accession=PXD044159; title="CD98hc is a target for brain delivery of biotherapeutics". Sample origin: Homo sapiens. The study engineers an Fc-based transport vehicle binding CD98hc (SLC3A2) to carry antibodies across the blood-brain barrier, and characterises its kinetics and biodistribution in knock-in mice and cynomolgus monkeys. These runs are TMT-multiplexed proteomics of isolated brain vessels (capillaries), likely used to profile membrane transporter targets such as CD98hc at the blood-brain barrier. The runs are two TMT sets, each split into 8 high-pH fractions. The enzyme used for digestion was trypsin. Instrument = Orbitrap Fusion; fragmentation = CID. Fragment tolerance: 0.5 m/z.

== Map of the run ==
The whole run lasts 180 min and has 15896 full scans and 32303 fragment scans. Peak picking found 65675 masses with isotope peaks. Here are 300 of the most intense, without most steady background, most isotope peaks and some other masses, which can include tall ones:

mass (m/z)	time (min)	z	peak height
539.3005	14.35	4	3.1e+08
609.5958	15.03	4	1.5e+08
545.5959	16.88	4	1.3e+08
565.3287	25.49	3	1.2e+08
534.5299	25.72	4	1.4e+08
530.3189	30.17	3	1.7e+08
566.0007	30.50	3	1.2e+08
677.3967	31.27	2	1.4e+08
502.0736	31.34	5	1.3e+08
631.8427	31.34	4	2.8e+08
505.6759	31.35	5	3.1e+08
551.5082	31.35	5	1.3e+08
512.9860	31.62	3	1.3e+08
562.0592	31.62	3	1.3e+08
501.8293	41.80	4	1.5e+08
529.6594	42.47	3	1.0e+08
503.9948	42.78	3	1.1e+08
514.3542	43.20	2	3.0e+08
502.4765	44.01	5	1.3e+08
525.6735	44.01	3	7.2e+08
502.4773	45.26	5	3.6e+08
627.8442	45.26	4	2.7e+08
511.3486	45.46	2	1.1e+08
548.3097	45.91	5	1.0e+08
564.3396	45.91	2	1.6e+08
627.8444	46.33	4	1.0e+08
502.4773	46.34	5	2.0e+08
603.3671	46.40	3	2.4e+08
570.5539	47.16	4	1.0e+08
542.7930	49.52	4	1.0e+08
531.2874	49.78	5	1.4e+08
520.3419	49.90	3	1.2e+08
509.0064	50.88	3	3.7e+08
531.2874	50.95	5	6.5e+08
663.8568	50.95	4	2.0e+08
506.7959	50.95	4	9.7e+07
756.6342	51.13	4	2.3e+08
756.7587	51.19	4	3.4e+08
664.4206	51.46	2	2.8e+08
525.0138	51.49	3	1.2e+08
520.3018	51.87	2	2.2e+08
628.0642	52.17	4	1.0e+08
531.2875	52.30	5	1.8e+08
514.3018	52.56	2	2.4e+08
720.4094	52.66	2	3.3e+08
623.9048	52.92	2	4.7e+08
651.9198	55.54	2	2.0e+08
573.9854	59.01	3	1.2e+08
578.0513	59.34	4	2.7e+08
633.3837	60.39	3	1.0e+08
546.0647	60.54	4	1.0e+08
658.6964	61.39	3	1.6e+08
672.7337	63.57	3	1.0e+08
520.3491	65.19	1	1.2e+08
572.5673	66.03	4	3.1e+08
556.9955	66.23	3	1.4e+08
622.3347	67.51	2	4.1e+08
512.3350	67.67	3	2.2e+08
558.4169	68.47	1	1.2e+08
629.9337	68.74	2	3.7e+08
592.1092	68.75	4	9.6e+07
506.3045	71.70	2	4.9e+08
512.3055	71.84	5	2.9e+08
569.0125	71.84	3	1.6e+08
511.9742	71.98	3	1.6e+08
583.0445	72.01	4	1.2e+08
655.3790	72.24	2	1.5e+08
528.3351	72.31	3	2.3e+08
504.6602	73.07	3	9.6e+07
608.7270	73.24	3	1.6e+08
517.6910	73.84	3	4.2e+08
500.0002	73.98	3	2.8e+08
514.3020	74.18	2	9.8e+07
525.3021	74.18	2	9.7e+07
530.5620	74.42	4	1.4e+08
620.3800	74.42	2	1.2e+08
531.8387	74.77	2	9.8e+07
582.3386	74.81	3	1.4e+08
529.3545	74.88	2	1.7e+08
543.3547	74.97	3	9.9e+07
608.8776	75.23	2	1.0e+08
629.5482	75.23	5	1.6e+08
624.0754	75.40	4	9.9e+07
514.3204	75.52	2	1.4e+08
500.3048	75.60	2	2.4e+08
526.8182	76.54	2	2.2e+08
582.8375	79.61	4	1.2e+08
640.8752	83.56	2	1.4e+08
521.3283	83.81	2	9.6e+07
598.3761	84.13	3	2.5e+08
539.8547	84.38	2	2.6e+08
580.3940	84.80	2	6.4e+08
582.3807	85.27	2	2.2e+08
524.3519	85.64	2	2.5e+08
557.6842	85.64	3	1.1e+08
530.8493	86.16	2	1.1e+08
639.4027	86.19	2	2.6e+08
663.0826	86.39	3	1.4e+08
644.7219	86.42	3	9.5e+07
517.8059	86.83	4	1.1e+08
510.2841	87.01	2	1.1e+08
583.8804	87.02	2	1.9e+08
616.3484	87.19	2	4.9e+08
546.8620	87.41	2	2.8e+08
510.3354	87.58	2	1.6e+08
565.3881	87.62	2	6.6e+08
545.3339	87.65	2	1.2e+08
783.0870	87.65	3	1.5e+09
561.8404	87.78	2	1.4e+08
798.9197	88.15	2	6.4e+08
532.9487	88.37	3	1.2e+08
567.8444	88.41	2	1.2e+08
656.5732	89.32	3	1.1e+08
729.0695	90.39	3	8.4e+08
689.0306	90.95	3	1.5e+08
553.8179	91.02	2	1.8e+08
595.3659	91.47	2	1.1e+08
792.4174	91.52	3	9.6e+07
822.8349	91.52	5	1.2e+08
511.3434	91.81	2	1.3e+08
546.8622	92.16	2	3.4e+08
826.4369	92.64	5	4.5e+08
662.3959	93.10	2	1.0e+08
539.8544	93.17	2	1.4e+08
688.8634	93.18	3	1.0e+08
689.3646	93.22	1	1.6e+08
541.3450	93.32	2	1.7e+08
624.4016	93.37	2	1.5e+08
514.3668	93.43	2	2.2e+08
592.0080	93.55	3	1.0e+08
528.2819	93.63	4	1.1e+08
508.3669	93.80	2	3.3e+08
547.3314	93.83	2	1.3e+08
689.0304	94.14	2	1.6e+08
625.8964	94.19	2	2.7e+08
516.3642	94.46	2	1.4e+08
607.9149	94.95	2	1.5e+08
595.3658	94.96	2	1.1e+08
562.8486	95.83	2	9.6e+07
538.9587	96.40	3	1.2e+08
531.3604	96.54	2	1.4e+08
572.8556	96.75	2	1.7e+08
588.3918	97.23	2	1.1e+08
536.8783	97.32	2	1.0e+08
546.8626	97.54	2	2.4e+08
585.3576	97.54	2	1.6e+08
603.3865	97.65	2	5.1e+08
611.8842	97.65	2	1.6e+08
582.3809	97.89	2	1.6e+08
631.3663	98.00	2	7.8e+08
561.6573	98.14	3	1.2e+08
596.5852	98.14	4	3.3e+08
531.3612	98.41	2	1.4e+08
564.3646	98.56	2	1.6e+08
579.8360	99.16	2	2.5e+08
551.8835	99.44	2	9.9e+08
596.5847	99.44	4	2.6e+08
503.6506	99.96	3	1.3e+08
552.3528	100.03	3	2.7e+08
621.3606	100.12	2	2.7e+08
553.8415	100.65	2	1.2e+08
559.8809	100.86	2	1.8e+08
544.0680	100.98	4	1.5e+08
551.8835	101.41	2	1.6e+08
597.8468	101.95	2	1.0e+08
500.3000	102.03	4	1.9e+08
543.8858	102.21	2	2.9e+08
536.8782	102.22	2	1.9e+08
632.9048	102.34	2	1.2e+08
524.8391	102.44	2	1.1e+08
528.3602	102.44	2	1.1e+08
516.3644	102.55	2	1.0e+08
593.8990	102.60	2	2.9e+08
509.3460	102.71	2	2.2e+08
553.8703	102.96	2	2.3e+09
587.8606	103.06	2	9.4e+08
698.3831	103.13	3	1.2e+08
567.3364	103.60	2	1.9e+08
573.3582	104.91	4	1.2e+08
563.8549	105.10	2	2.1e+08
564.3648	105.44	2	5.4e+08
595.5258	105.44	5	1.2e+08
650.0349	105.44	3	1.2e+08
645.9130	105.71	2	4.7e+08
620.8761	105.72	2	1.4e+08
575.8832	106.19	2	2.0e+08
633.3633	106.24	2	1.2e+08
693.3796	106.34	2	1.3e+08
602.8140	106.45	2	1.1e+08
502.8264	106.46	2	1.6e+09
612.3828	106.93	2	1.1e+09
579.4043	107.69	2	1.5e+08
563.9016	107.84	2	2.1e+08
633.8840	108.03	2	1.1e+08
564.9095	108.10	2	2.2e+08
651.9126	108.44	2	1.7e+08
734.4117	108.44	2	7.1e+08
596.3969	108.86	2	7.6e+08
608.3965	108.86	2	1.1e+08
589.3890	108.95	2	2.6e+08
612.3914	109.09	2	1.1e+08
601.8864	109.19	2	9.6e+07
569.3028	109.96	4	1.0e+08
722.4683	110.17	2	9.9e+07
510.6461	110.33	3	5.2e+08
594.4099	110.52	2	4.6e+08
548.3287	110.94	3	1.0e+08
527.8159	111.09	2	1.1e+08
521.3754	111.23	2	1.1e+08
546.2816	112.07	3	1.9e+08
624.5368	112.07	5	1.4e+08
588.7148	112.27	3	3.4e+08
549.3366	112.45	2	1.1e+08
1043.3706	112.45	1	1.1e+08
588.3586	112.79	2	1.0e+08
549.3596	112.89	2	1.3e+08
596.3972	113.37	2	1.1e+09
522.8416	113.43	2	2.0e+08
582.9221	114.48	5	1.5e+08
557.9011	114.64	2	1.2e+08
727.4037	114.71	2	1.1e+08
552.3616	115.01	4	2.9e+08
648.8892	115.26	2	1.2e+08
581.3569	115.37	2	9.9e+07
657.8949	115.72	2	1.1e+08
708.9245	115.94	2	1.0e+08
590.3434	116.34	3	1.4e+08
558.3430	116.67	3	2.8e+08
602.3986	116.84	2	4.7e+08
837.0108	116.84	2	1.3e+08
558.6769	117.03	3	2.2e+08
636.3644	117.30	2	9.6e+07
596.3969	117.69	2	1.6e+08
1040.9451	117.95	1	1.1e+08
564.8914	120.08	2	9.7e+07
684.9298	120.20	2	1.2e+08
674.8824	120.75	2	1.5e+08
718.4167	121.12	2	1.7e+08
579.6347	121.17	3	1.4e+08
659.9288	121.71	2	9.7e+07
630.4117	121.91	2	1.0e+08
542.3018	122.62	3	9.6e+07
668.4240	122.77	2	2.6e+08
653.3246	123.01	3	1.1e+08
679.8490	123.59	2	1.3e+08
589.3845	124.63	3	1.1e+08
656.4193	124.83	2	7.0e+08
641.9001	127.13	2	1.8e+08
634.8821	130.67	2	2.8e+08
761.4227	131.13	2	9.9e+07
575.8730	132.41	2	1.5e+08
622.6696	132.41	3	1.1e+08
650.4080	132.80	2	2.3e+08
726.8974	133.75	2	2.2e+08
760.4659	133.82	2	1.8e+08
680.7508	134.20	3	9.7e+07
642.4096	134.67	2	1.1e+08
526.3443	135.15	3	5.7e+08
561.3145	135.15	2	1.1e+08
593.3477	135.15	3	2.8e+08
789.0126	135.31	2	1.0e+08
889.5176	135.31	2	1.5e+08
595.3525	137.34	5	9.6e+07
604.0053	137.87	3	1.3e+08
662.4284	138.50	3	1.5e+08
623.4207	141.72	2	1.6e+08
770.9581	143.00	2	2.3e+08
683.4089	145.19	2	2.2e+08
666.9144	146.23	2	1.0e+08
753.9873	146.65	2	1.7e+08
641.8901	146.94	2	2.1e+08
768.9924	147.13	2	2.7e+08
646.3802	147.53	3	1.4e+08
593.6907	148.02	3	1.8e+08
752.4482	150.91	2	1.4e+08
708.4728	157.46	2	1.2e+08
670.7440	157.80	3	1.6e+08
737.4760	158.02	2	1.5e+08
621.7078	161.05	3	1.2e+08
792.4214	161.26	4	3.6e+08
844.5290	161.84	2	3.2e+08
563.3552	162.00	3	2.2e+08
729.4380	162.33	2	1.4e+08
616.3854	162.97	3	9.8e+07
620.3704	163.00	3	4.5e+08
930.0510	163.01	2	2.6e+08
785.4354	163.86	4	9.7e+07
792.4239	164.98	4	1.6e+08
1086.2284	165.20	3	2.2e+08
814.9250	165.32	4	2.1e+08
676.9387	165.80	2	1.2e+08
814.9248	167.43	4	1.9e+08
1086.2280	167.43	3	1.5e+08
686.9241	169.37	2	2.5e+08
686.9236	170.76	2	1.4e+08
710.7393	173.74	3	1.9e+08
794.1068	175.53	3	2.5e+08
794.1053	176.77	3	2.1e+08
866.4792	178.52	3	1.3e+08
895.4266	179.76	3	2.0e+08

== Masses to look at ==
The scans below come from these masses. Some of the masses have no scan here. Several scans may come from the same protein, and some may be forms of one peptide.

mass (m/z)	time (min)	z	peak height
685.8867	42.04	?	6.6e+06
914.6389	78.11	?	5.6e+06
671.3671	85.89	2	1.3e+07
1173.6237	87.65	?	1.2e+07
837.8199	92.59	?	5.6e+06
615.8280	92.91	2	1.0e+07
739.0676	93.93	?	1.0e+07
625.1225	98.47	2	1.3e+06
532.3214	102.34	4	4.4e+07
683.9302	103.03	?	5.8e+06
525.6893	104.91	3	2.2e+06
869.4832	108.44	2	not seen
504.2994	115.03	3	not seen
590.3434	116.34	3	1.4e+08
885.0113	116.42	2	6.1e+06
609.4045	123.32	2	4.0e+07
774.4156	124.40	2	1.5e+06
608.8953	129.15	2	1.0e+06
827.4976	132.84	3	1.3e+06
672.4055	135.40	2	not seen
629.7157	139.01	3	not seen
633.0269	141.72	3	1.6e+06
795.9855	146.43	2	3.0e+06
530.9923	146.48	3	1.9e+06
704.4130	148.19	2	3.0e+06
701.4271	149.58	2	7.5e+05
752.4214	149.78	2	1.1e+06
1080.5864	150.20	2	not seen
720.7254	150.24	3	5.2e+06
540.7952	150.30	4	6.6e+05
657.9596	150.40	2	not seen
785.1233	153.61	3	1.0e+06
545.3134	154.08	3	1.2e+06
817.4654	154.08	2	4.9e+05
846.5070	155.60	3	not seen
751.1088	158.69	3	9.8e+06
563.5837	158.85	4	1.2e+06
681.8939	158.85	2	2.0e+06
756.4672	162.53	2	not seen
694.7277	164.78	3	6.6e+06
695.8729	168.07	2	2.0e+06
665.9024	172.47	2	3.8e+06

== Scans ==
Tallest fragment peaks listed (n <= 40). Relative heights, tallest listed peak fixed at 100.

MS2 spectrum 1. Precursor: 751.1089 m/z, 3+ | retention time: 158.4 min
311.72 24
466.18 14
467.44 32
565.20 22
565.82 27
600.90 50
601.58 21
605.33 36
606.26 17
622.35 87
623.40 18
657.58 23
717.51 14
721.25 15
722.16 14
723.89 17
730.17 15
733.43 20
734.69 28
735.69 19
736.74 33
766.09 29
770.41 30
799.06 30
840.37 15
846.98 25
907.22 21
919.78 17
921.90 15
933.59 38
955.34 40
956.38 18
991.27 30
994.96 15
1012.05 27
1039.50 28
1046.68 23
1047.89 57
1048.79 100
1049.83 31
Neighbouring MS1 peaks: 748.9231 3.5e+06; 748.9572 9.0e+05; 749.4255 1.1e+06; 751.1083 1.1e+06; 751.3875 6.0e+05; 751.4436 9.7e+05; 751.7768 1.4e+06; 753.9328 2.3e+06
Top hit: (tmt)-LALENYITALQAVPPRPR
Est. probability: 90%
Lower-ranked matches: n/a
Protein: Amyloid-beta precursor protein (APP, P05067)
Ions assigned: 622.35 y5+, 600.90 b9-H2O++, 955.34 y17++, 933.59 b6+, 467.44 b6++, 770.41 b5+, 766.09 b12++, 1039.50 b17++, 311.72 y5++, 1046.68 b7+, 657.58 b10-H2O++, 623.40 y5+ isotope, 919.78 y16++, 721.25 y6+ or b11-H2O++

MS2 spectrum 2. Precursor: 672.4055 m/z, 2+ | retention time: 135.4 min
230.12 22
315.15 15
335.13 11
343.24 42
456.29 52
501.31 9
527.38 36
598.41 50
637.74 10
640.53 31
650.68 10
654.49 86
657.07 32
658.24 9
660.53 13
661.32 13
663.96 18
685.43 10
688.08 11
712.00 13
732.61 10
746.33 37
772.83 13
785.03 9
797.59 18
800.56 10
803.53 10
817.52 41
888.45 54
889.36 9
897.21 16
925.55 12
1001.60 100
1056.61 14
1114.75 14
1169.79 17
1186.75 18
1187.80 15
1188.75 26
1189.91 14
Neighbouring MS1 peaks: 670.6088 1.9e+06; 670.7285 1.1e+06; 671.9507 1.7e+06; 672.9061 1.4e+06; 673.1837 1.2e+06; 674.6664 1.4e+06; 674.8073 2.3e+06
Top hit: (tmt)-LLAAAQQMLR
Est. probability: 99%
Lower-ranked matches: n/a
Protein: Serine/threonine-protein kinase N3 (PKN3, Q6P5Z2)
Ions assigned: 1001.60 y9+, 888.45 y8+, 456.29 b2+, 598.41 b4+, 343.24 b1+, 817.52 y7+, 746.33 y6+, 527.38 b3+, 797.59 b6+, 1169.79 b9+, 315.15 a1+, 1056.61 b8+, 925.55 b7+, 501.31 y9++, 889.36 y8+ isotope

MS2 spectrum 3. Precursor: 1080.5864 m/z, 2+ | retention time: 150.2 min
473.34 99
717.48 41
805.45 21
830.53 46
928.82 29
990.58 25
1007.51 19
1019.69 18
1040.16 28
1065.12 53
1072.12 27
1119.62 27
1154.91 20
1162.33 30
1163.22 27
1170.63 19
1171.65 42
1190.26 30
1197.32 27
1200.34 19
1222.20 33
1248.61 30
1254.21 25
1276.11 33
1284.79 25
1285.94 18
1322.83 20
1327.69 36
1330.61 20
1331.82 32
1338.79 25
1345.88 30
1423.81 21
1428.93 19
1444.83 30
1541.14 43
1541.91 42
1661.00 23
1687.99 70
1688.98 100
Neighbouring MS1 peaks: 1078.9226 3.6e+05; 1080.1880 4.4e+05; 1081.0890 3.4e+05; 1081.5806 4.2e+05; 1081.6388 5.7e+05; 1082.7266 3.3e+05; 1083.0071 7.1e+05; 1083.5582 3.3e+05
Top hit: (tmt)-TC(cam)LLIC(cam)YTTNAFPK(tmt)
Est. probability: 99%
Lower-ranked matches: n/a
Protein: Rho-related GTP-binding protein RhoG (RHOG, P84095)
Ions assigned: 473.34 y2+, 1687.99 b12+, 830.53 b5+, 717.48 b4+, 990.58 b6+, 805.45 y5+, 1330.61 y9+, 1007.51 y7+, 1170.63 y8+

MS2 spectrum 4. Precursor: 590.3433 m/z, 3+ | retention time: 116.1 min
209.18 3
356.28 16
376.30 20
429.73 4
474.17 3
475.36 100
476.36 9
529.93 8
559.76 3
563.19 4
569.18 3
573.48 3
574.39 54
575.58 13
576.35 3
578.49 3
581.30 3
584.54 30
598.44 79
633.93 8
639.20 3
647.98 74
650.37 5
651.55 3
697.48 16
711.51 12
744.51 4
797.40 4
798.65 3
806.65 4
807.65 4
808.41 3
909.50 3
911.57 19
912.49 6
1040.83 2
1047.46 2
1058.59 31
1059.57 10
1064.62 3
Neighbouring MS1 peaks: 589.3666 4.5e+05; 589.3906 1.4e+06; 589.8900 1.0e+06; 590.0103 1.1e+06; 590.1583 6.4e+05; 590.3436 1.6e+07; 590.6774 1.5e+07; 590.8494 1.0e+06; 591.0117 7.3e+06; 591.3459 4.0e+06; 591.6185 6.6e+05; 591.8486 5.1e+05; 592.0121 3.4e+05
Top hit: (tmt)-GIYSFNFHVVK(tmt)
Est. probability: 99%
Lower-ranked matches: n/a
Protein: Cerebellin-1 (CBLN1, P23435)
Ions assigned: 475.36 y2+, 598.44 b8++, 647.98 b9++, 574.39 y3+, 1058.59 b7+, 584.54 prec-H2O+++, 376.30 y1+, 911.57 b6+, 697.48 b10++, 356.28 y4++, 575.58 y3+ isotope, 711.51 y4+, 1059.57 b7+ isotope, 476.36 y2+ isotope, 529.93 b7++, 912.49 b6+ isotope, 650.37 b4+, 797.40 b5+, 429.73 y5++

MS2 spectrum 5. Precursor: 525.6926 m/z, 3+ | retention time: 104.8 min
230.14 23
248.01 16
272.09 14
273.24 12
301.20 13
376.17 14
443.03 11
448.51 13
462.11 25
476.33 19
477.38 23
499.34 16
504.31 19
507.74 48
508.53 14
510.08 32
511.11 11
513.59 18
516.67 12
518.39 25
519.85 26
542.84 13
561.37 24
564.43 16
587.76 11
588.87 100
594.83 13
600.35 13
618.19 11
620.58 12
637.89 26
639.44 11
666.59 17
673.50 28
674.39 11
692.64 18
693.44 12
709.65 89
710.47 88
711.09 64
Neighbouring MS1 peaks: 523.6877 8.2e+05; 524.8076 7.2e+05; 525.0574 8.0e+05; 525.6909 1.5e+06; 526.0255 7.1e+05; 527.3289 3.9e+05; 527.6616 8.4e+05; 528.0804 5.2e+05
Top hit: (tmt)-AFLPALK(tmt)K(tmt)
Est. probability: 95%
Lower-ranked matches: n/a
Protein: Protein 4.2 (EPB42, P16452)
Ions assigned: 507.74 y5++, 519.85 prec-H2O+++, 637.89 y7++, 561.37 b3+, 564.43 y6++, 376.17 y1+, 301.20 b1+, 600.35 b7++

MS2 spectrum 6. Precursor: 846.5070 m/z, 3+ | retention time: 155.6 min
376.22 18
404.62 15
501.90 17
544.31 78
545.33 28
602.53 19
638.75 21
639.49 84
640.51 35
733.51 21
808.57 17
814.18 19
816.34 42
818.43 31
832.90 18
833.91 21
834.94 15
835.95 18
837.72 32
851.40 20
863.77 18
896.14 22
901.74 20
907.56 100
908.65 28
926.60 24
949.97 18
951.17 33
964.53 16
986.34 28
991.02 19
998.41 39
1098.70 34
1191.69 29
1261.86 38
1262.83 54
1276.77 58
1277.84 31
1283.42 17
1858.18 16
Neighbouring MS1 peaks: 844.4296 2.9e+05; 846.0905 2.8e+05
Top hit: (tmt)-LSPIPAVPASVPLQAWHPAK(tmt)
Est. probability: 90%
Lower-ranked matches: n/a
Protein: Sperm-associated antigen 1 (SPAG1, Q07617)
Ions assigned: 907.56 b7+, 544.31 y3+, 1276.77 y9+, 816.34 y13++, 1261.86 b11+, 1277.84 y9+ isotope, 908.65 b7+ isotope, 545.33 y3+ isotope, 638.75 y9++, 949.97 y16++, 376.22 y1+, 835.95 b15++, 808.57 b6+

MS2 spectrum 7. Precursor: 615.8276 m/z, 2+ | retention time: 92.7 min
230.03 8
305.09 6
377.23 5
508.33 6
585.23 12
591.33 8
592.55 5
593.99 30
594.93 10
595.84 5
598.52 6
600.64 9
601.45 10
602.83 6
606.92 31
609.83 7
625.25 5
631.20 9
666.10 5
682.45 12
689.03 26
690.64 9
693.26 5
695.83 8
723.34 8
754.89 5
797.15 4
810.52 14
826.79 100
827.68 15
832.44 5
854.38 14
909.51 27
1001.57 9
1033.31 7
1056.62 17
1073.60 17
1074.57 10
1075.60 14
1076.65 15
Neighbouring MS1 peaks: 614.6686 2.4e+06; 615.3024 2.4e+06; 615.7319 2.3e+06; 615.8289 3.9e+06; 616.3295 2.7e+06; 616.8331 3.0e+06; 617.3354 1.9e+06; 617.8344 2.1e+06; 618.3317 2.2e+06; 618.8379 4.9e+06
Top hit: (tmt)-FMSNTVFR
Est. probability: 99%
Lower-ranked matches: n/a
Protein: Phosphatidylinositol 4-phosphate 5-kinase type-1 gamma (PIP5K1C, O60331)
Ions assigned: 606.92 prec-H2O++, 909.51 b6+, 1056.62 b7+, 854.38 y7+, 810.52 b5+, 723.34 y6+, 508.33 b2+, 305.09 y2-NH3+, 377.23 b1+

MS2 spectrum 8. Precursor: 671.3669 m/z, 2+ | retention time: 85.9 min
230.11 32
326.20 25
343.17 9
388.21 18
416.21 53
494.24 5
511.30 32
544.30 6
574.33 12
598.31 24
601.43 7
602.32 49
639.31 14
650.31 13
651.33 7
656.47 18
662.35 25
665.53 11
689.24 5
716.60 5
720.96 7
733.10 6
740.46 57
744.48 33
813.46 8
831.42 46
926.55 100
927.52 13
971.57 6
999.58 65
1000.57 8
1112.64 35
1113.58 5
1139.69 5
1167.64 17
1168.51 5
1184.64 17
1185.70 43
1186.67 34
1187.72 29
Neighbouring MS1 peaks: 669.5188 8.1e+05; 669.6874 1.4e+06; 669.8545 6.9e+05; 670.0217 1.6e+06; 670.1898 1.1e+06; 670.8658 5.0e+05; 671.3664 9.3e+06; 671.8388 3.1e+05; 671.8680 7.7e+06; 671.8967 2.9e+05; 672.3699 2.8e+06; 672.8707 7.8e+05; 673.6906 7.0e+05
Top hit: (tmt)-WWAASPAPAR
Est. probability: 99%
Lower-ranked matches: n/a
Protein: LEM domain-containing protein 2 (LEMD2, Q8NC56)
Ions assigned: 926.55 y9+, 999.58 b7+, 740.46 y8+, 416.21 b1+, 602.32 b2+, 831.42 b5+, 744.48 b4+, 511.30 y5+, 662.35 prec-H2O++, 326.20 y3-NH3+ or y7-H2O++, 598.31 y6+, 388.21 a1+, 1167.64 b9+, 927.52 y9+ isotope, 574.33 a2+, 343.17 y3+, 1000.57 b7+ isotope, 813.46 b5-H2O+, 971.57 a7+, 494.24 y5-NH3+, 1139.69 a9+, 1168.51 b9+ isotope

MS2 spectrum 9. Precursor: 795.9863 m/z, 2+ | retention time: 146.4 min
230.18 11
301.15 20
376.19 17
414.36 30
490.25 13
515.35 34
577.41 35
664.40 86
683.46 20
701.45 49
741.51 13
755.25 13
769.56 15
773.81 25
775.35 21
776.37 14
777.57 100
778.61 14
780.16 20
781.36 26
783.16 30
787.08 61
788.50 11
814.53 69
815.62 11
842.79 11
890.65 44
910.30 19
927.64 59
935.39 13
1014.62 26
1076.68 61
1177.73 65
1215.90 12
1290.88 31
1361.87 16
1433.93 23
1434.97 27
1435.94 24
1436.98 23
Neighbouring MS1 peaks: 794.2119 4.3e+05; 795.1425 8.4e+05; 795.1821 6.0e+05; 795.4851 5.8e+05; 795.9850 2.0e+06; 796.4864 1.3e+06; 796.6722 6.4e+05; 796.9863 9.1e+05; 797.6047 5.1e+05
Top hit: (tmt)-ALTWILSSNK(tmt)
Est. probability: 99%
Lower-ranked matches: n/a
Protein: LEM domain-containing protein 2 (LEMD2, Q8NC56)
Ions assigned: 777.57 y5+, 664.40 y4+, 814.53 b5+, 1177.73 y8+, 787.08 prec-H2O++, 1076.68 y7+, 927.64 b6+, 701.45 b4+, 890.65 y6+, 577.41 y3+, 515.35 b3+, 1290.88 y9+, 414.36 b2+, 1014.62 b7+, 301.15 b1+, 683.46 b4-H2O+, 376.19 y1+, 778.61 y5+ isotope, 490.25 y2+, 815.62 b5+ isotope

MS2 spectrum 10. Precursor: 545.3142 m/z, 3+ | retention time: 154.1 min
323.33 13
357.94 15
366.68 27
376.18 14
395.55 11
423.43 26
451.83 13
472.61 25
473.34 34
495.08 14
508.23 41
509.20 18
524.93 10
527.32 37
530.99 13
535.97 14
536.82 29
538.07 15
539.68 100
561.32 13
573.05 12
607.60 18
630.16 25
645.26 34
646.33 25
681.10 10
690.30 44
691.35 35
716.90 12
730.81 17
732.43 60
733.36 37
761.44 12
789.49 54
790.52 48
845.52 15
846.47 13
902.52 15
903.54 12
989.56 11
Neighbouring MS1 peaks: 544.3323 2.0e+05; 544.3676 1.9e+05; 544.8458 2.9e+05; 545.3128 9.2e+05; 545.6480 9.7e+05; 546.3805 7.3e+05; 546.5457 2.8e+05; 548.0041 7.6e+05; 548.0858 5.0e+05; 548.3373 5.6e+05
Top hit: (tmt)-ALFEVISHSFVR
Est. probability: 99%
Lower-ranked matches: n/a
Protein: Sorting nexin-27 (SNX27, Q96L92)
Ions assigned: 539.68 prec-H2O+++, 732.43 y6+, 789.49 b5+, 690.30 b4+, 508.23 y4+, 733.36 y6+ isotope, 645.26 y5+, 366.68 y6++, 423.43 y7++, 472.61 y8++, 509.20 y4+ isotope, 607.60 b9++, 730.81 b11++, 902.52 b6+, 845.52 y7+, 323.33 y5++, 451.83 b6++, 561.32 b3+, 761.44 a5+, 989.56 b7+, 681.10 b10++

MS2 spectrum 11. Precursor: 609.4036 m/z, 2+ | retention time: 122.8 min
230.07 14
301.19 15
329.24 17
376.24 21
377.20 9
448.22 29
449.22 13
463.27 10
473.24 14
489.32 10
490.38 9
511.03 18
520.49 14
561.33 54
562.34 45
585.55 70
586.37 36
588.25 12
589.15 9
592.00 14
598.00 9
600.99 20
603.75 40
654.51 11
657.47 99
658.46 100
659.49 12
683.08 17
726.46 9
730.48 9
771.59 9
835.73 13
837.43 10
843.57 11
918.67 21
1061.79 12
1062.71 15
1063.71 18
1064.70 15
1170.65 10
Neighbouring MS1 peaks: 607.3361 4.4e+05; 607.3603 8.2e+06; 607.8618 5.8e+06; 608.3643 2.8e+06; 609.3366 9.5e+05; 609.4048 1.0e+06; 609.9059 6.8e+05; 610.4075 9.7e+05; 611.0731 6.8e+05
Compared with scan 5, this peptide measures about 357.26 Da lighter. The peaks in common include scan 5's b1+, b3+ and y1+. Moved by the same mass, divided by the ion's charge: scan 5's y5++ to 329.24 (y4++ here).
Top hit: (tmt)-AFLPALK(tmt)
Est. probability: 98%
Lower-ranked matches: n/a
Protein: Protein 4.2 (EPB42, P16452)
Ions assigned: 658.46 b4+, 657.47 y4+, 561.33 b3+, 448.22 b2+, 376.24 y1+, 329.24 y4++, 301.19 b1+, 659.49 b4+ isotope, 489.32 y2+

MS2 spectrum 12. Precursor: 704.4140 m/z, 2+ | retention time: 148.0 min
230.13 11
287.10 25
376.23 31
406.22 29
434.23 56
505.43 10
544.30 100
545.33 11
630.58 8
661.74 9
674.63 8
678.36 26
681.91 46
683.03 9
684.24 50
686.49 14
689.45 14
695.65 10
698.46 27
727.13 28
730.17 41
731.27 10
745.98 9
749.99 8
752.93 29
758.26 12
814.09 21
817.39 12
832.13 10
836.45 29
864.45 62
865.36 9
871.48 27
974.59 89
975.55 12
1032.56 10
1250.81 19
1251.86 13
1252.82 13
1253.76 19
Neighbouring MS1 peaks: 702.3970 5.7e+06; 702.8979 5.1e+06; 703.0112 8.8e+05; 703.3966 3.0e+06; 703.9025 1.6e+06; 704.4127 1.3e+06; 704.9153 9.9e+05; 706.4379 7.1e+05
Top hit: (tmt)-GFPFWPAK(tmt)
Est. probability: 99%
Lower-ranked matches: n/a
Protein: MYND-type zinc finger-containing chromatin reader ZMYND8 (ZMYND8, Q9ULU4)
Ions assigned: 544.30 y3+, 974.59 y6+, 864.45 b5+, 434.23 b2+, 376.23 y1+, 836.45 a5+, 406.22 a2+, 678.36 b4+, 287.10 b1+, 975.55 y6+ isotope, 545.33 y3+ isotope, 1032.56 b7+, 695.65 prec-H2O++, 865.36 b5+ isotope

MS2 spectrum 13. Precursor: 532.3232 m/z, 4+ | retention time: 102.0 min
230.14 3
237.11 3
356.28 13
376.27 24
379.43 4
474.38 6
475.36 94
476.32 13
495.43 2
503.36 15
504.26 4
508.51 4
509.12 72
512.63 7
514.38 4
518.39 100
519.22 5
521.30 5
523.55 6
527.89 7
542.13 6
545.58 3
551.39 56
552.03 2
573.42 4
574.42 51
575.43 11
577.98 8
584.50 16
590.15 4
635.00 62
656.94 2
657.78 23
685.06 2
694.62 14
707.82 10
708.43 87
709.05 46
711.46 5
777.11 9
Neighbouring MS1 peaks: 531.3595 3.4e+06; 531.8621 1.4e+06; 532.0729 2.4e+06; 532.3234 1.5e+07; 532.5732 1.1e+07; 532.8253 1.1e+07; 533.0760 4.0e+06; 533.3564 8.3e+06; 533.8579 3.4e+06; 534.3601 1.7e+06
Against scan 4, this peptide measures about 357.26 Da heavier. Recurring here: scan 4's y1+, y2+, y3+, y4+ and y4++. Moved by the same mass, divided by the ion's charge: scan 4's b7++ to 708.43 (b8++ here), b8++ to 777.11 (b9++ here).
Top hit: (tmt)-K(tmt)GIYSFNFHVVK(tmt)
Est. probability: 99%
Lower-ranked matches: n/a
Protein: Cerebellin-1 (CBLN1, P23435)
Ions assigned: 518.39 b9+++, 475.36 y2+, 708.43 b8++, 635.00 b7++, 574.42 y3+, 376.27 y1+, 584.50 b11+++, 476.32 y2+ isotope, 356.28 y4++, 575.43 y3+ isotope, 777.11 b9++, 577.98 b6++, 711.46 y4+, 379.43 b3++

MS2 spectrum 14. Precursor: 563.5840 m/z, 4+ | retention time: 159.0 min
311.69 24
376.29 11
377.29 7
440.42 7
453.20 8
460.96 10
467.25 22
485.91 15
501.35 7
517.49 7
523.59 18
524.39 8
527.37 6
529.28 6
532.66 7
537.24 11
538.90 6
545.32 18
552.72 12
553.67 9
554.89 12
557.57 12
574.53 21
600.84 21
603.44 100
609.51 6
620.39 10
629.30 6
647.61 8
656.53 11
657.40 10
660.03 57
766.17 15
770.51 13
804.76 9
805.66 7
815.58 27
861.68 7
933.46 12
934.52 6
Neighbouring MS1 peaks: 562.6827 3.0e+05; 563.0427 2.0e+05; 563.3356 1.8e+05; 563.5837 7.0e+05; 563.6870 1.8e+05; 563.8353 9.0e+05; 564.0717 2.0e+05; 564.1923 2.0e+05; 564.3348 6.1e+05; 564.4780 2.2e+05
Same neutral mass as scan 1, in a different charge state. Shared peaks include scan 1's b5+, b6+, b12++ and y5++.
Top hit: (tmt)-LALENYITALQAVPPRPR
Est. probability: 99%
Lower-ranked matches: n/a
Protein: Amyloid-beta precursor protein (APP, P05067)
Ions assigned: 603.44 y11++, 660.03 y12++, 815.58 b13++, 311.69 y5++, 574.53 b8++, 600.84 b9-H2O++, 766.17 b12++, 770.51 b5+, 552.72 y10++, 933.46 b6+, 656.53 b4+, 460.96 y8++, 517.49 y9++, 440.42 y12+++, 527.37 b3+, 934.52 b6+ isotope

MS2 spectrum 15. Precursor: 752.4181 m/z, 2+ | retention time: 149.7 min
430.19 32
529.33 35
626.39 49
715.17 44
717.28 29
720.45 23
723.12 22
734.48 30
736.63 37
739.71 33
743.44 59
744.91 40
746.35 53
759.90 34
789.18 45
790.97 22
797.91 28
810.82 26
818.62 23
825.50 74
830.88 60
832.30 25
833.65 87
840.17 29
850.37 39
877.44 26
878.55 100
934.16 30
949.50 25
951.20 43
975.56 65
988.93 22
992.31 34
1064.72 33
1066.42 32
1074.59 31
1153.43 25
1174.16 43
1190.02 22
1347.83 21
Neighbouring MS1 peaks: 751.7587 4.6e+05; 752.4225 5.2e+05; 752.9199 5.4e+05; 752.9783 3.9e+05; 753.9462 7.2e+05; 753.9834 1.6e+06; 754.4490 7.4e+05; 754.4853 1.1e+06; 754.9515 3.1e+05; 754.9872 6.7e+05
Top hit: (tmt)-SIVWYPPWAR
Est. probability: 99%
Lower-ranked matches: n/a
Protein: Armadillo repeat-containing X-linked protein 3 (ARMCX3, Q9UH62)
Ions assigned: 878.55 b5+, 975.56 y7+ or b6+, 743.44 prec-H2O++, 626.39 y5+, 529.33 y4+ or b3+, 430.19 b2+, 1074.59 y8+

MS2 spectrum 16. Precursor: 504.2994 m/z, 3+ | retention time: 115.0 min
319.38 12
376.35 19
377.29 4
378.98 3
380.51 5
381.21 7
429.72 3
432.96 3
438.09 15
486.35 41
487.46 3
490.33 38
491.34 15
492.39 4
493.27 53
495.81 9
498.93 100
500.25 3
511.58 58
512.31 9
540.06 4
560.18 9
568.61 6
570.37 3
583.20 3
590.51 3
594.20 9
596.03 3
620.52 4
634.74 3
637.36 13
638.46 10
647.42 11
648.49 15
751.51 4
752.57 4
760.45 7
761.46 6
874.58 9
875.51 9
Top hit: (tmt)-NRFLNFNK(tmt)
Est. probability: 95%
Lower-ranked matches: n/a
Protein: Olfactory receptor 4K2 (OR4K2, Q8NGD2)
Ions assigned: 511.58 b6++, 490.33 y2+, 376.35 y1+ or y4++, 438.09 b5++, 491.34 y2+ isotope, 637.36 y3+, 319.38 y3++, 647.42 b3+, 874.58 b5+, 760.45 b4+, 751.51 y4+, 500.25 b2+, 432.96 y5++

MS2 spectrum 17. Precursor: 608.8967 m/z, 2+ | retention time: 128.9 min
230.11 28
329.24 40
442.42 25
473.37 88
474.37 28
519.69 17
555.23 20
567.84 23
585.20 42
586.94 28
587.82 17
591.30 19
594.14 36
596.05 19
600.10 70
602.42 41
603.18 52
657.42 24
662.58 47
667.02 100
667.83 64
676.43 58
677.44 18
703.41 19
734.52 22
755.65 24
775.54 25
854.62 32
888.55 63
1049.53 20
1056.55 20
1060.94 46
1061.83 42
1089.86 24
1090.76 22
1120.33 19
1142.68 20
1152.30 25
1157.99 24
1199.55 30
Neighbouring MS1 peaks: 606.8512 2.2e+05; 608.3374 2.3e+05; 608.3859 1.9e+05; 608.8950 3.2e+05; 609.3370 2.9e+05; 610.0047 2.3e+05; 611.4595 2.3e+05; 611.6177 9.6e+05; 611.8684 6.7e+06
Top hit: (tmt)-VILSLVSTR
Est. probability: 99%
Lower-ranked matches: n/a
Protein: Receptor-type tyrosine-protein phosphatase zeta (PTPRZ1, P23471)
Ions assigned: 600.10 prec-H2O++, 888.55 y8+, 662.58 y6+, 329.24 b1+, 854.62 b6+, 775.54 y7+, 442.42 b2+, 755.65 b5+, 555.23 b3+

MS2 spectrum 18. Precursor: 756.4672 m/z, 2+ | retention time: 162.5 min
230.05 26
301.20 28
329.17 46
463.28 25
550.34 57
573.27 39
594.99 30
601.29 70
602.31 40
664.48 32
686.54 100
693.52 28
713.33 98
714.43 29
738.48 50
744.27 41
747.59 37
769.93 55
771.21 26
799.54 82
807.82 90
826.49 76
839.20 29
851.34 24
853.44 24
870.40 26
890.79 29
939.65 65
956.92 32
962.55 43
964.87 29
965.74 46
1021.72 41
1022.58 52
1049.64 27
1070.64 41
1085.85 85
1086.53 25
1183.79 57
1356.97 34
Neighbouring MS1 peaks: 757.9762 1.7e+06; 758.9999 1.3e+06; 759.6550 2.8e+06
Top hit: (tmt)-VLMLLYSSK(tmt)
Est. probability: 99%
Lower-ranked matches: n/a
Protein: Mediator of RNA polymerase II transcription subunit 25 (MED25, Q71SY5) (or a close relative)
Ions assigned: 686.54 b4+, 713.33 y4+, 799.54 b5+, 826.49 y5+, 939.65 y6+, 1183.79 y8+, 550.34 y3+, 329.17 b1+, 962.55 b6+, 1070.64 y7+, 573.27 b3+, 747.59 prec-H2O++, 714.43 y4+ isotope, 301.20 a1+, 1049.64 b7+, 463.28 y2+

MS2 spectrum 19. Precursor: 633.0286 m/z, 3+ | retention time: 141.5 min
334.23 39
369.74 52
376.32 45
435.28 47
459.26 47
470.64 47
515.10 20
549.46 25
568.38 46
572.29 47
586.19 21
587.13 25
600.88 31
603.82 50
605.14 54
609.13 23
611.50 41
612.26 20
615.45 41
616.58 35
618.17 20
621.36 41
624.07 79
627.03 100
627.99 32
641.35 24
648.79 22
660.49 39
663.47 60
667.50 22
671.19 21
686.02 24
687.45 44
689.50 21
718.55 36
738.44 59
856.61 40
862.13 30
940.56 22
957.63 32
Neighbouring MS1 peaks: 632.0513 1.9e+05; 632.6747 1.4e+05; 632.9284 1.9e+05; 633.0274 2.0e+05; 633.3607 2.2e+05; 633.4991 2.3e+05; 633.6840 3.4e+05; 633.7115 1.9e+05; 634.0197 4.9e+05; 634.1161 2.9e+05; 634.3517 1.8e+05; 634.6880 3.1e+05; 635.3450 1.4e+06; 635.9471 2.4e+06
Top hit: (tmt)-LPQVAMATGQVLFHR
Est. probability: 99%
Lower-ranked matches: n/a
Protein: Cyclin-L1 (CCNL1, Q9UK58)
Ions assigned: 627.03 prec-H2O+++, 663.47 b11++, 738.44 b5+, 459.26 y3+, 572.29 y4+, 568.38 b3+, 856.61 y7+, 957.63 y8+, 862.13 b14++, 940.56 b7+, 667.50 b4+, 671.19 y5+, 515.10 y9++

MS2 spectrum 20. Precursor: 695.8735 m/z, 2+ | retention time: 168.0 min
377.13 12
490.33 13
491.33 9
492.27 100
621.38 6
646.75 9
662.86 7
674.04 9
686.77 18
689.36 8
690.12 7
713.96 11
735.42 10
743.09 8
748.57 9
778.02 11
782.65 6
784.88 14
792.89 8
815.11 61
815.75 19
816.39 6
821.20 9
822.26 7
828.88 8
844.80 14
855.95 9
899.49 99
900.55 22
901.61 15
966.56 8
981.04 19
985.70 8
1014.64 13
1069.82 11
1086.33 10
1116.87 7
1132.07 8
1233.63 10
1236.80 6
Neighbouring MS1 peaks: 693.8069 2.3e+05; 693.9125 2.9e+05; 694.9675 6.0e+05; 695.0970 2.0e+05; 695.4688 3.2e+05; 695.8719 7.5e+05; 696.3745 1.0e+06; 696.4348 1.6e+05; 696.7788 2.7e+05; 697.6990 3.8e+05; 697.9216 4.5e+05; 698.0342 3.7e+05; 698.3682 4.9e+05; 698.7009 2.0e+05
Top hit: (tmt)-FLMYDLGFR
Est. probability: 99%
Lower-ranked matches: n/a
Protein: TBC1 domain family member 4 (TBC1D4, O60343)
Ions assigned: 492.27 y4+, 899.49 b5+, 900.55 b5+ isotope, 686.77 prec-H2O++, 1014.64 y8+, 490.33 b2+, 377.13 b1+, 1069.82 b7+, 621.38 b3+

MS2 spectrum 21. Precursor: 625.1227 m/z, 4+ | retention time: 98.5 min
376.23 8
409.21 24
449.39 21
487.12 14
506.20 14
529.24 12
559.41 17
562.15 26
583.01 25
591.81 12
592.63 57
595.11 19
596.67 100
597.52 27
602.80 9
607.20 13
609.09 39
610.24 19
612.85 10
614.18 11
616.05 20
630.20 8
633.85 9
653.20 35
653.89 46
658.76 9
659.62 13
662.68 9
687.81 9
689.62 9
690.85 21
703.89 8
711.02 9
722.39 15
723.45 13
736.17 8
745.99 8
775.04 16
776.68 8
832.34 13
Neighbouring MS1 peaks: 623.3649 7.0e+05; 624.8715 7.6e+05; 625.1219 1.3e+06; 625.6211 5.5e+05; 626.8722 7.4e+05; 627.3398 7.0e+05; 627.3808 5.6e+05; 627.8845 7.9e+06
Top hit: (tmt)-K(tmt)PIGSLHPGLGC(cam)VLSLPHR with an M+1 precursor
Est. probability: 80%
Lower-ranked matches: other [20%]
Protein: IQ motif and SEC7 domain-containing protein 1 (IQSEC1, Q6DN90), if the peptide is right
Ions assigned: 596.67 b7++, 592.63 b13+++, 609.09 y5+, 653.20 y12++, 409.21 y3+, 610.24 y5+ isotope, 559.41 a1+ or b12+++, 722.39 y6+, 630.20 b14+++

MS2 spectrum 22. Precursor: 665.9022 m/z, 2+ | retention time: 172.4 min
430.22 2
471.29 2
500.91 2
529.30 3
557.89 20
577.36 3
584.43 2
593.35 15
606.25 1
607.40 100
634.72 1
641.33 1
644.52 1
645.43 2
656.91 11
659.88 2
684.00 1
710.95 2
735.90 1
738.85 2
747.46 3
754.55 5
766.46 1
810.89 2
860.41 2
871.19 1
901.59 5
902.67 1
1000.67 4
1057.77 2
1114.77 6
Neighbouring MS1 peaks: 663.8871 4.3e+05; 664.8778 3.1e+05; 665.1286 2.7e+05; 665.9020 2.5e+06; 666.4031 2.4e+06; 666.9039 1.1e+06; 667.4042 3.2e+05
Top hit: (tmt)-GAIIGLM(ox)VGGVV
Est. probability: 99%
Lower-ranked matches: n/a
Protein: Amyloid-beta precursor protein (APP, P05067)
Ions assigned: 656.91 prec-H2O++, 1114.77 b10+, 754.55 b6+, 901.59 b7+, 1000.67 b8+, 577.36 y6+, 747.46 y8+, 860.41 y9+, 430.22 y5+, 584.43 b4+, 471.29 b3+, 1057.77 b9+, 902.67 b7+ isotope

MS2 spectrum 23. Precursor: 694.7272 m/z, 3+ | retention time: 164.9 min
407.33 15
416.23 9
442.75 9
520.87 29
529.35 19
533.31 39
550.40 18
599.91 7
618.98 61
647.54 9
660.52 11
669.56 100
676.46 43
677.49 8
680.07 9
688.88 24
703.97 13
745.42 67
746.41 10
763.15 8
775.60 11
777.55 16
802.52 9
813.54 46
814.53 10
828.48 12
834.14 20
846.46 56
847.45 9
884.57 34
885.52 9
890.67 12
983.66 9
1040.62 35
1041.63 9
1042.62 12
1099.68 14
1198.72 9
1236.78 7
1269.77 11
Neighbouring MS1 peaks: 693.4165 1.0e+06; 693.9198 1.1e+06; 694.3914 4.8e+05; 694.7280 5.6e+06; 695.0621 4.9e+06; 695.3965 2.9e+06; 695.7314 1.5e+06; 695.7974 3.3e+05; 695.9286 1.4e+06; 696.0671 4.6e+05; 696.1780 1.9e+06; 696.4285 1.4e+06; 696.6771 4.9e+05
Top hit: (tmt)-GFVPDTPVGVAHFLLQR
Est. probability: 99%
Lower-ranked matches: n/a
Protein: IQ motif and SEC7 domain-containing protein 1 (IQSEC1, Q6DN90)
Ions assigned: 669.56 y12++, 745.42 b5+, 618.98 y11++, 846.46 b6+, 813.54 y6+, 676.46 y5+, 533.31 b3+, 1040.62 y9+, 884.57 y7+, 520.87 y9++, 688.88 prec-H2O+++, 834.14 b14++, 529.35 y4+, 550.40 b9++ or y15+++, 777.55 b13++, 407.33 y6++, 1099.68 b9+, 703.97 b12++, 828.48 b6-H2O+, 890.67 b15++, 1042.62 b8+, 1269.77 b11+, 660.52 y12-H2O++, 775.60 y14++, 746.41 b5+ isotope, 814.53 y6+ isotope, 416.23 y3+, 1041.63 y9+ isotope, 983.66 y8+, 1198.72 b10+, 885.52 y7+ isotope, 442.75 y7++, 847.45 b6+ isotope, 677.49 y5+ isotope, 599.91 b10++, 1236.78 y11+

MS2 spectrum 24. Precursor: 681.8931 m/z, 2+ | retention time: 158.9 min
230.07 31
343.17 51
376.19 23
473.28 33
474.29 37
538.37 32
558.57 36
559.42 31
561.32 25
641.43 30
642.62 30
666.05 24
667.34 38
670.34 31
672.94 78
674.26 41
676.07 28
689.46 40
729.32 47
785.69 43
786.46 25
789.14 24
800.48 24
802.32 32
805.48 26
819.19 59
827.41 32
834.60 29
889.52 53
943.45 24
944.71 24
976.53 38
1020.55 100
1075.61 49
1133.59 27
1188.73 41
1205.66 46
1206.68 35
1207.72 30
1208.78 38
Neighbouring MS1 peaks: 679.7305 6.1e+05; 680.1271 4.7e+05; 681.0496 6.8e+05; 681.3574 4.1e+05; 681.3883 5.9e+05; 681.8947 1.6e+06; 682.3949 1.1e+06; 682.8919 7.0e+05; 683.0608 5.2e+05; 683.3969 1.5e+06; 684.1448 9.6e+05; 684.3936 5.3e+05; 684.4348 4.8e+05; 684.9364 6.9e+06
Top hit: (tmt)-LMSIMGNVLR
Est. probability: 99%
Lower-ranked matches: n/a
Protein: Glucose-fructose oxidoreductase domain-containing protein 1 (GFOD1, Q9NXC2)
Ions assigned: 1020.55 y9+, 672.94 prec-H2O++, 889.52 y8+, 343.17 b1+, 1075.61 b8+, 1188.73 b9+, 689.46 y6+, 976.53 b7+, 474.29 b2+, 802.32 y7+, 805.48 b5+, 561.32 b3+

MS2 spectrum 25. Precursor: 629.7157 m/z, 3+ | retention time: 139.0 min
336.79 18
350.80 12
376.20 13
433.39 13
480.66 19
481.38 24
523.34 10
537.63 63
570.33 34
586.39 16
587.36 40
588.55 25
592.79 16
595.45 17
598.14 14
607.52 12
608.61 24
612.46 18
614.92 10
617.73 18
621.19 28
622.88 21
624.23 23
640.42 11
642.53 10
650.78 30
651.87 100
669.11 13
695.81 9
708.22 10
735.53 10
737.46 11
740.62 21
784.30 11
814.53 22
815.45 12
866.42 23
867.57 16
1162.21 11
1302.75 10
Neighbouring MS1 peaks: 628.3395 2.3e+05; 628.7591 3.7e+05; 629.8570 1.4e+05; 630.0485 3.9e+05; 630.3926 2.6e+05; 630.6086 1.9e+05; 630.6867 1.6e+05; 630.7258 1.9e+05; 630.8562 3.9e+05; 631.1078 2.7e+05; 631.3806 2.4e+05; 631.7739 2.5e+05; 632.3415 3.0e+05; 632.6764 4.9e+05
Top hit: (tmt)-K(tmt)LPYLPELGWGR
Est. probability: 99%
Lower-ranked matches: n/a
Protein: Chloride channel protein 2 (CLCN2, P51788)
Ions assigned: 537.63 b5++, 587.36 b1+, 570.33 y5-H2O+, 650.78 b7++ or y11++, 814.53 y7+, 815.45 y7+ isotope, 735.53 b9++

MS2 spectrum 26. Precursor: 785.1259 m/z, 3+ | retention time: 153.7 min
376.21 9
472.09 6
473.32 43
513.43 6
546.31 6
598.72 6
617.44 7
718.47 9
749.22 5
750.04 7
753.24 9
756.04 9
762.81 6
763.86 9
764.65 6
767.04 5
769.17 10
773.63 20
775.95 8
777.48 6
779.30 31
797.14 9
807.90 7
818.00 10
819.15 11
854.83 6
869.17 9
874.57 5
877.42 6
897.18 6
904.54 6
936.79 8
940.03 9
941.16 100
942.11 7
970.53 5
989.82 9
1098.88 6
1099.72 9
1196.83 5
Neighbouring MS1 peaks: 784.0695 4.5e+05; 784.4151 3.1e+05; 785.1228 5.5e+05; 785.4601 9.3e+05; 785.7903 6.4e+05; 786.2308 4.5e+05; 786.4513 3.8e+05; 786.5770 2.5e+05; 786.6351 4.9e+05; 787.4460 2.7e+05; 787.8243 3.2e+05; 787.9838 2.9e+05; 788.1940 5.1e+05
Top hit: (tmt)-LGISPLMLAAMNGHTAAVK(tmt)
Est. probability: 90%
Lower-ranked matches: n/a
Protein: Ankyrin repeat domain-containing protein 17 (ANKRD17, O75179)
Ions assigned: 779.30 prec-H2O+++, 869.17 b15++, 718.47 y5+, 763.86 y13-NH3++ or y13-H2O++, 376.21 y1+, 940.03 b17++, 989.82 b18++, 750.04 b13++, 617.44 y4+, 904.54 b16++, 546.31 y3+, 513.43 b3+, 877.42 y15++, 1196.83 b10+

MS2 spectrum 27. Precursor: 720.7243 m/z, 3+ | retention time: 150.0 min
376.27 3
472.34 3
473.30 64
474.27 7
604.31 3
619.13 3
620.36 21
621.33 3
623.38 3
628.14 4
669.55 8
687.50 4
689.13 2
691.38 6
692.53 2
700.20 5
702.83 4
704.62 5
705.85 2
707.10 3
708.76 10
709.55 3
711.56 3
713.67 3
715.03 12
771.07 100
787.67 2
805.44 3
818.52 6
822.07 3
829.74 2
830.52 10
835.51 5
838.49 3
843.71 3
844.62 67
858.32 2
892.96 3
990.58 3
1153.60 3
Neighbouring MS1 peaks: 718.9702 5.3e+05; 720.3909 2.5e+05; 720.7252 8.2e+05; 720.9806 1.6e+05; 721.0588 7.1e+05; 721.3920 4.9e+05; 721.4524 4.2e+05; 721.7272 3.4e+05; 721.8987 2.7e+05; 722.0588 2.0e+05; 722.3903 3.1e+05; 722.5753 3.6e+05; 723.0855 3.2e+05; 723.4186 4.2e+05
Same neutral mass as scan 3, in a different charge state and at about the same time. Recurring here: scan 3's b5+, b6+, y2+ and y5+.
Top hit: (tmt)-TC(cam)LLIC(cam)YTTNAFPK(tmt)
Est. probability: 99%
Lower-ranked matches: n/a
Protein: Rho-related GTP-binding protein RhoG (RHOG, P84095)
Ions assigned: 771.07 b11++, 844.62 b12++, 473.30 y2+, 620.36 y3+, 715.03 prec-H2O+++, 830.52 b5+, 474.27 y2+ isotope, 691.38 y4+, 621.33 y3+ isotope, 805.44 y5+, 604.31 b3+, 990.58 b6+, 1153.60 b7+, 376.27 y1+, 892.96 b13++, 692.53 y4+ isotope

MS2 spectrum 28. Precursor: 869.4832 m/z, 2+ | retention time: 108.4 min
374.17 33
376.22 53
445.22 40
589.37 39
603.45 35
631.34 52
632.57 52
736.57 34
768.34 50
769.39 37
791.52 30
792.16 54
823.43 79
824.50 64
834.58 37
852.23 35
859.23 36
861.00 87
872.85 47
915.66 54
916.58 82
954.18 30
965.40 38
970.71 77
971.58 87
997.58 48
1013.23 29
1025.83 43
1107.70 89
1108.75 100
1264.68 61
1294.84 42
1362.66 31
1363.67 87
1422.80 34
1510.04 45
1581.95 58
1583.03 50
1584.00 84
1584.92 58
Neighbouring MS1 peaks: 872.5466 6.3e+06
Top hit: (tmt)-SGAWHFSFNVK(tmt)
Est. probability: 90%
Lower-ranked matches: n/a
Protein: Band 4.1-like protein 3 (EPB41L3, Q9Y2J2)
Ions assigned: 1107.70 y7+, 823.43 y5+, 970.71 y6+, 915.66 b6+, 376.22 y1+, 631.34 b4+, 768.34 b5+, 445.22 b3+, 589.37 y3+, 736.57 y4+, 374.17 b2+, 1362.66 b10+

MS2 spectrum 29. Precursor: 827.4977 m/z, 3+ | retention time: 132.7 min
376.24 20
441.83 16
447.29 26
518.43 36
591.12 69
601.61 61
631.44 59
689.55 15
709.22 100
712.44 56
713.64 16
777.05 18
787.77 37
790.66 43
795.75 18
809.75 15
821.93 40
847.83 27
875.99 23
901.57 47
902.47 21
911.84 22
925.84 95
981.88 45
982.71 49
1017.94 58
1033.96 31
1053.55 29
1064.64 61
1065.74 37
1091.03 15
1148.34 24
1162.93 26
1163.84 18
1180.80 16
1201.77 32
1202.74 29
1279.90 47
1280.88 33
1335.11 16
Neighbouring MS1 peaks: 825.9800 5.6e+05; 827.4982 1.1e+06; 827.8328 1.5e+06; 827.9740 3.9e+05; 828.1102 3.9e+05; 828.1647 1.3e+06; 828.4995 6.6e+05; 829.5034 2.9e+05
Top hit: (tmt)-AVQLAIGVQAVHYNGVLAAK(tmt)
Est. probability: 99%
Lower-ranked matches: n/a
Protein: Protein 4.2 (EPB42, P16452)
Ions assigned: 709.22 b12++, 925.84 b16++, 591.12 b10++, 601.61 y9++, 1064.64 y8+, 631.44 y4+, 1017.94 b18++, 712.44 b5+, 901.57 y7+, 1279.90 b11+, 790.66 b13++, 821.93 prec-H2O+++, 1065.74 y8+ isotope, 518.43 y3+, 1280.88 b11+ isotope, 1201.77 y9+, 1053.55 b19++, 1202.74 y9+ isotope, 847.83 b14++, 447.29 y2+, 875.99 b15++, 902.47 y7+ isotope, 376.24 y1+, 1180.80 b10+, 441.83 b7++, 1091.03 y19++

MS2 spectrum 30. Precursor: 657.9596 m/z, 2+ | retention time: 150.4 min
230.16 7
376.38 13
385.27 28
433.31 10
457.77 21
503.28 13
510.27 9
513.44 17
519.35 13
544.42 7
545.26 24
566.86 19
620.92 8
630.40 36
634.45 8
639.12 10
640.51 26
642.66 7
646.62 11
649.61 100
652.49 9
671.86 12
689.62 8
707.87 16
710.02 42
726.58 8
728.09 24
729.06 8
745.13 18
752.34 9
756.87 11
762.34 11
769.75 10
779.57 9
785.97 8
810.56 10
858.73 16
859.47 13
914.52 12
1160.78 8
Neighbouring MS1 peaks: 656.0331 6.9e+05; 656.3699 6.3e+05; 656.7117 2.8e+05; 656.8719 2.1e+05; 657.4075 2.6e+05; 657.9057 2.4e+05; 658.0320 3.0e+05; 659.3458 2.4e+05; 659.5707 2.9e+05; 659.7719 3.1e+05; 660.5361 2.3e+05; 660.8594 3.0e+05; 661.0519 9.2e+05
Top hit: (tmt)-LIGIVTLK(tmt)
Est. probability: 35%
Lower-ranked matches: (tmt)-LIAISVLK(tmt) [5%]; other [60%]
Protein: Chloride channel protein 2 (CLCN2, P51788), if the peptide is right
Ions assigned, assuming the first: 513.44 b3+, 859.47 y6+, 376.38 y1+, 689.62 y4+

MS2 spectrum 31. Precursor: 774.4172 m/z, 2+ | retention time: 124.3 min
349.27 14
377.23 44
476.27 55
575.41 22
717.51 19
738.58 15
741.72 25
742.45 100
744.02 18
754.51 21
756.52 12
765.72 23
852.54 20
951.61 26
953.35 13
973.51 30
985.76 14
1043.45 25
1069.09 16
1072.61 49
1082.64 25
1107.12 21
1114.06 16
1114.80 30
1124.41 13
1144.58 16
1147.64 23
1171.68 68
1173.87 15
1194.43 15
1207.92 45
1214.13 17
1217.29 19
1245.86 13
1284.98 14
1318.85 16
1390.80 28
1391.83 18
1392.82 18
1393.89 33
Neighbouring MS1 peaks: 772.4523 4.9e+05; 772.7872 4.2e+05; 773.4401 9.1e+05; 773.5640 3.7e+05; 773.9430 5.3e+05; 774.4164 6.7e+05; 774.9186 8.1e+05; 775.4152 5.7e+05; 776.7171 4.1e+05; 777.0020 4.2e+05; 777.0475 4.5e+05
Top hit: (tmt)-FVVYNVYMAGR
Est. probability: 99%
Lower-ranked matches: n/a
Protein: Sorting nexin-27 (SNX27, Q96L92)
Ions assigned: 1171.68 y10+, 476.27 b2+, 1072.61 y9+, 377.23 b1+, 973.51 y8+, 1114.80 b7+, 951.61 b6+, 765.72 prec-H2O++, 575.41 b3+, 852.54 b5+, 738.58 b4+, 349.27 a1+

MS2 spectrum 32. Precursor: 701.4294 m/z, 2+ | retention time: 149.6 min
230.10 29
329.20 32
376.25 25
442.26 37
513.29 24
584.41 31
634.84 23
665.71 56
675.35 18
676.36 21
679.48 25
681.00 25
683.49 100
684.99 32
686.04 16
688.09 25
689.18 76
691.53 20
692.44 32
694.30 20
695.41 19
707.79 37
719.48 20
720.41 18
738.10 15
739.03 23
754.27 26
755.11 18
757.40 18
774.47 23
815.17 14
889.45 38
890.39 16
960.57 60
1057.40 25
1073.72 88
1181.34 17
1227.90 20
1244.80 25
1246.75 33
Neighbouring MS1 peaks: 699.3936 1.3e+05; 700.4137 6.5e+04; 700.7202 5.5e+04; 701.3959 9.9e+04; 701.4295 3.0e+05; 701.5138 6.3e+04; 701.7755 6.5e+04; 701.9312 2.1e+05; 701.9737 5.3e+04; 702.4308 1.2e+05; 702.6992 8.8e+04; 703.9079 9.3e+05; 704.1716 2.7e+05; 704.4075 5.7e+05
Top hit: (tmt)-VLAAVAC(cam)TVLR
Est. probability: 99%
Lower-ranked matches: n/a
Protein: Protein 4.2 (EPB42, P16452)
Ions assigned: 683.49 b5+, 1073.72 y10+, 960.57 y9+, 889.45 y8+, 442.26 b2+, 692.44 prec-H2O++, 329.20 b1+, 584.41 b4+, 754.27 b6+, 513.29 b3+, 1227.90 b10+, 719.48 y6+, 890.39 y8+ isotope

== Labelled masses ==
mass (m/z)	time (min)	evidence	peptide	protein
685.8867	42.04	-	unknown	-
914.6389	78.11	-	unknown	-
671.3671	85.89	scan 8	(tmt)-WWAASPAPAR	LEMD2
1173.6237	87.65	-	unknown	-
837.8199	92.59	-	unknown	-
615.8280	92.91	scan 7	(tmt)-FMSNTVFR	PIP5K1C
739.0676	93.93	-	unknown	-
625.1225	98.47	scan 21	(tmt)-K(tmt)PIGSLHPGLGC(cam)VLSLPHR with an M+1 precursor (uncertain)	IQSEC1, if the peptide is right
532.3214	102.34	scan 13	(tmt)-K(tmt)GIYSFNFHVVK(tmt)	CBLN1
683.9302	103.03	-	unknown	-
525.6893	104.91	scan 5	(tmt)-AFLPALK(tmt)K(tmt)	EPB42
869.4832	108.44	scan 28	(tmt)-SGAWHFSFNVK(tmt)	EPB41L3
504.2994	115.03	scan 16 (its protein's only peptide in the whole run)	(tmt)-NRFLNFNK(tmt)	OR4K2 (rests on one peptide)
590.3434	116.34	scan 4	(tmt)-GIYSFNFHVVK(tmt)	CBLN1
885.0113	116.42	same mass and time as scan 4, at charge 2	(tmt)-GIYSFNFHVVK(tmt)	CBLN1
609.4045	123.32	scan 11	(tmt)-AFLPALK(tmt)	EPB42
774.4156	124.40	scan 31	(tmt)-FVVYNVYMAGR	SNX27
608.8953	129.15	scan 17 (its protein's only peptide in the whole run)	(tmt)-VILSLVSTR	PTPRZ1 (rests on one peptide)
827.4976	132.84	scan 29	(tmt)-AVQLAIGVQAVHYNGVLAAK(tmt)	EPB42
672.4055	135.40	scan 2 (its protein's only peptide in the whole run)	(tmt)-LLAAAQQMLR	PKN3 (rests on one peptide)
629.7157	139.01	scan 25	(tmt)-K(tmt)LPYLPELGWGR	CLCN2
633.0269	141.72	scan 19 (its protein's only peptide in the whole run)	(tmt)-LPQVAMATGQVLFHR	CCNL1 (rests on one peptide)
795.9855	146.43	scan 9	(tmt)-ALTWILSSNK(tmt)	LEMD2
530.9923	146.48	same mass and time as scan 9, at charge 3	(tmt)-ALTWILSSNK(tmt)	LEMD2
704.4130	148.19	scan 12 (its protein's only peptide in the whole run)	(tmt)-GFPFWPAK(tmt)	ZMYND8 (rests on one peptide)
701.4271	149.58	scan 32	(tmt)-VLAAVAC(cam)TVLR	EPB42
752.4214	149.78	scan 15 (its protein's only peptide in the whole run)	(tmt)-SIVWYPPWAR	ARMCX3 (rests on one peptide)
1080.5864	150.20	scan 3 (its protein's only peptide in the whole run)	(tmt)-TC(cam)LLIC(cam)YTTNAFPK(tmt)	RHOG (rests on one peptide)
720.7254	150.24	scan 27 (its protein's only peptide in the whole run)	(tmt)-TC(cam)LLIC(cam)YTTNAFPK(tmt)	RHOG (rests on one peptide)
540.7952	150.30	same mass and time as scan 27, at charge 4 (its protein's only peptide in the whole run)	(tmt)-TC(cam)LLIC(cam)YTTNAFPK(tmt)	RHOG (rests on one peptide)
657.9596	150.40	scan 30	(tmt)-LIGIVTLK(tmt) (only a guess)	CLCN2, if the peptide is right
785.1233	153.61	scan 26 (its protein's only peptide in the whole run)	(tmt)-LGISPLMLAAMNGHTAAVK(tmt)	ANKRD17 (rests on one peptide)
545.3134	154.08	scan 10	(tmt)-ALFEVISHSFVR	SNX27
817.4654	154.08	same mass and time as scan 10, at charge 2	(tmt)-ALFEVISHSFVR	SNX27
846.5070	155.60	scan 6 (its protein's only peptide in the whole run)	(tmt)-LSPIPAVPASVPLQAWHPAK(tmt)	SPAG1 (rests on one peptide)
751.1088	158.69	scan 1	(tmt)-LALENYITALQAVPPRPR	APP
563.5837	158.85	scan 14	(tmt)-LALENYITALQAVPPRPR	APP
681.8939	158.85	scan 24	(tmt)-LMSIMGNVLR	GFOD1
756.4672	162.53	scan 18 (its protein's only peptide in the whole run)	(tmt)-VLMLLYSSK(tmt)	MED25 (or a close relative) (rests on one peptide)
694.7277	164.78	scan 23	(tmt)-GFVPDTPVGVAHFLLQR	IQSEC1
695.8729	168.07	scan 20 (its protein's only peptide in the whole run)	(tmt)-FLMYDLGFR	TBC1D4 (rests on one peptide)
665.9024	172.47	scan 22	(tmt)-GAIIGLM(ox)VGGVV	APP

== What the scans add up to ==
- Scans 1, 14 and 22: 2 peptides of Amyloid-beta precursor protein (APP, P05067). These scans cover residues 471-488 and 700-711 of its 770 residues.
- Scans 4 and 13: 2 peptides of Cerebellin-1 (CBLN1, P23435). These scans cover residues 109-120 of its 193 residues.
- Scans 5, 11, 29 and 32: 4 peptides of Protein 4.2 (EPB42, P16452). These scans cover residues 51-58, 270-280 and 506-525 of its 691 residues.
- Scans 8 and 9: 2 peptides of LEM domain-containing protein 2 (LEMD2, Q8NC56). These scans cover residues 162-171 and 323-332 of its 503 residues.
- Scans 10 and 31: 2 peptides of Sorting nexin-27 (SNX27, Q96L92). These scans cover residues 180-190 and 319-330 of its 541 residues.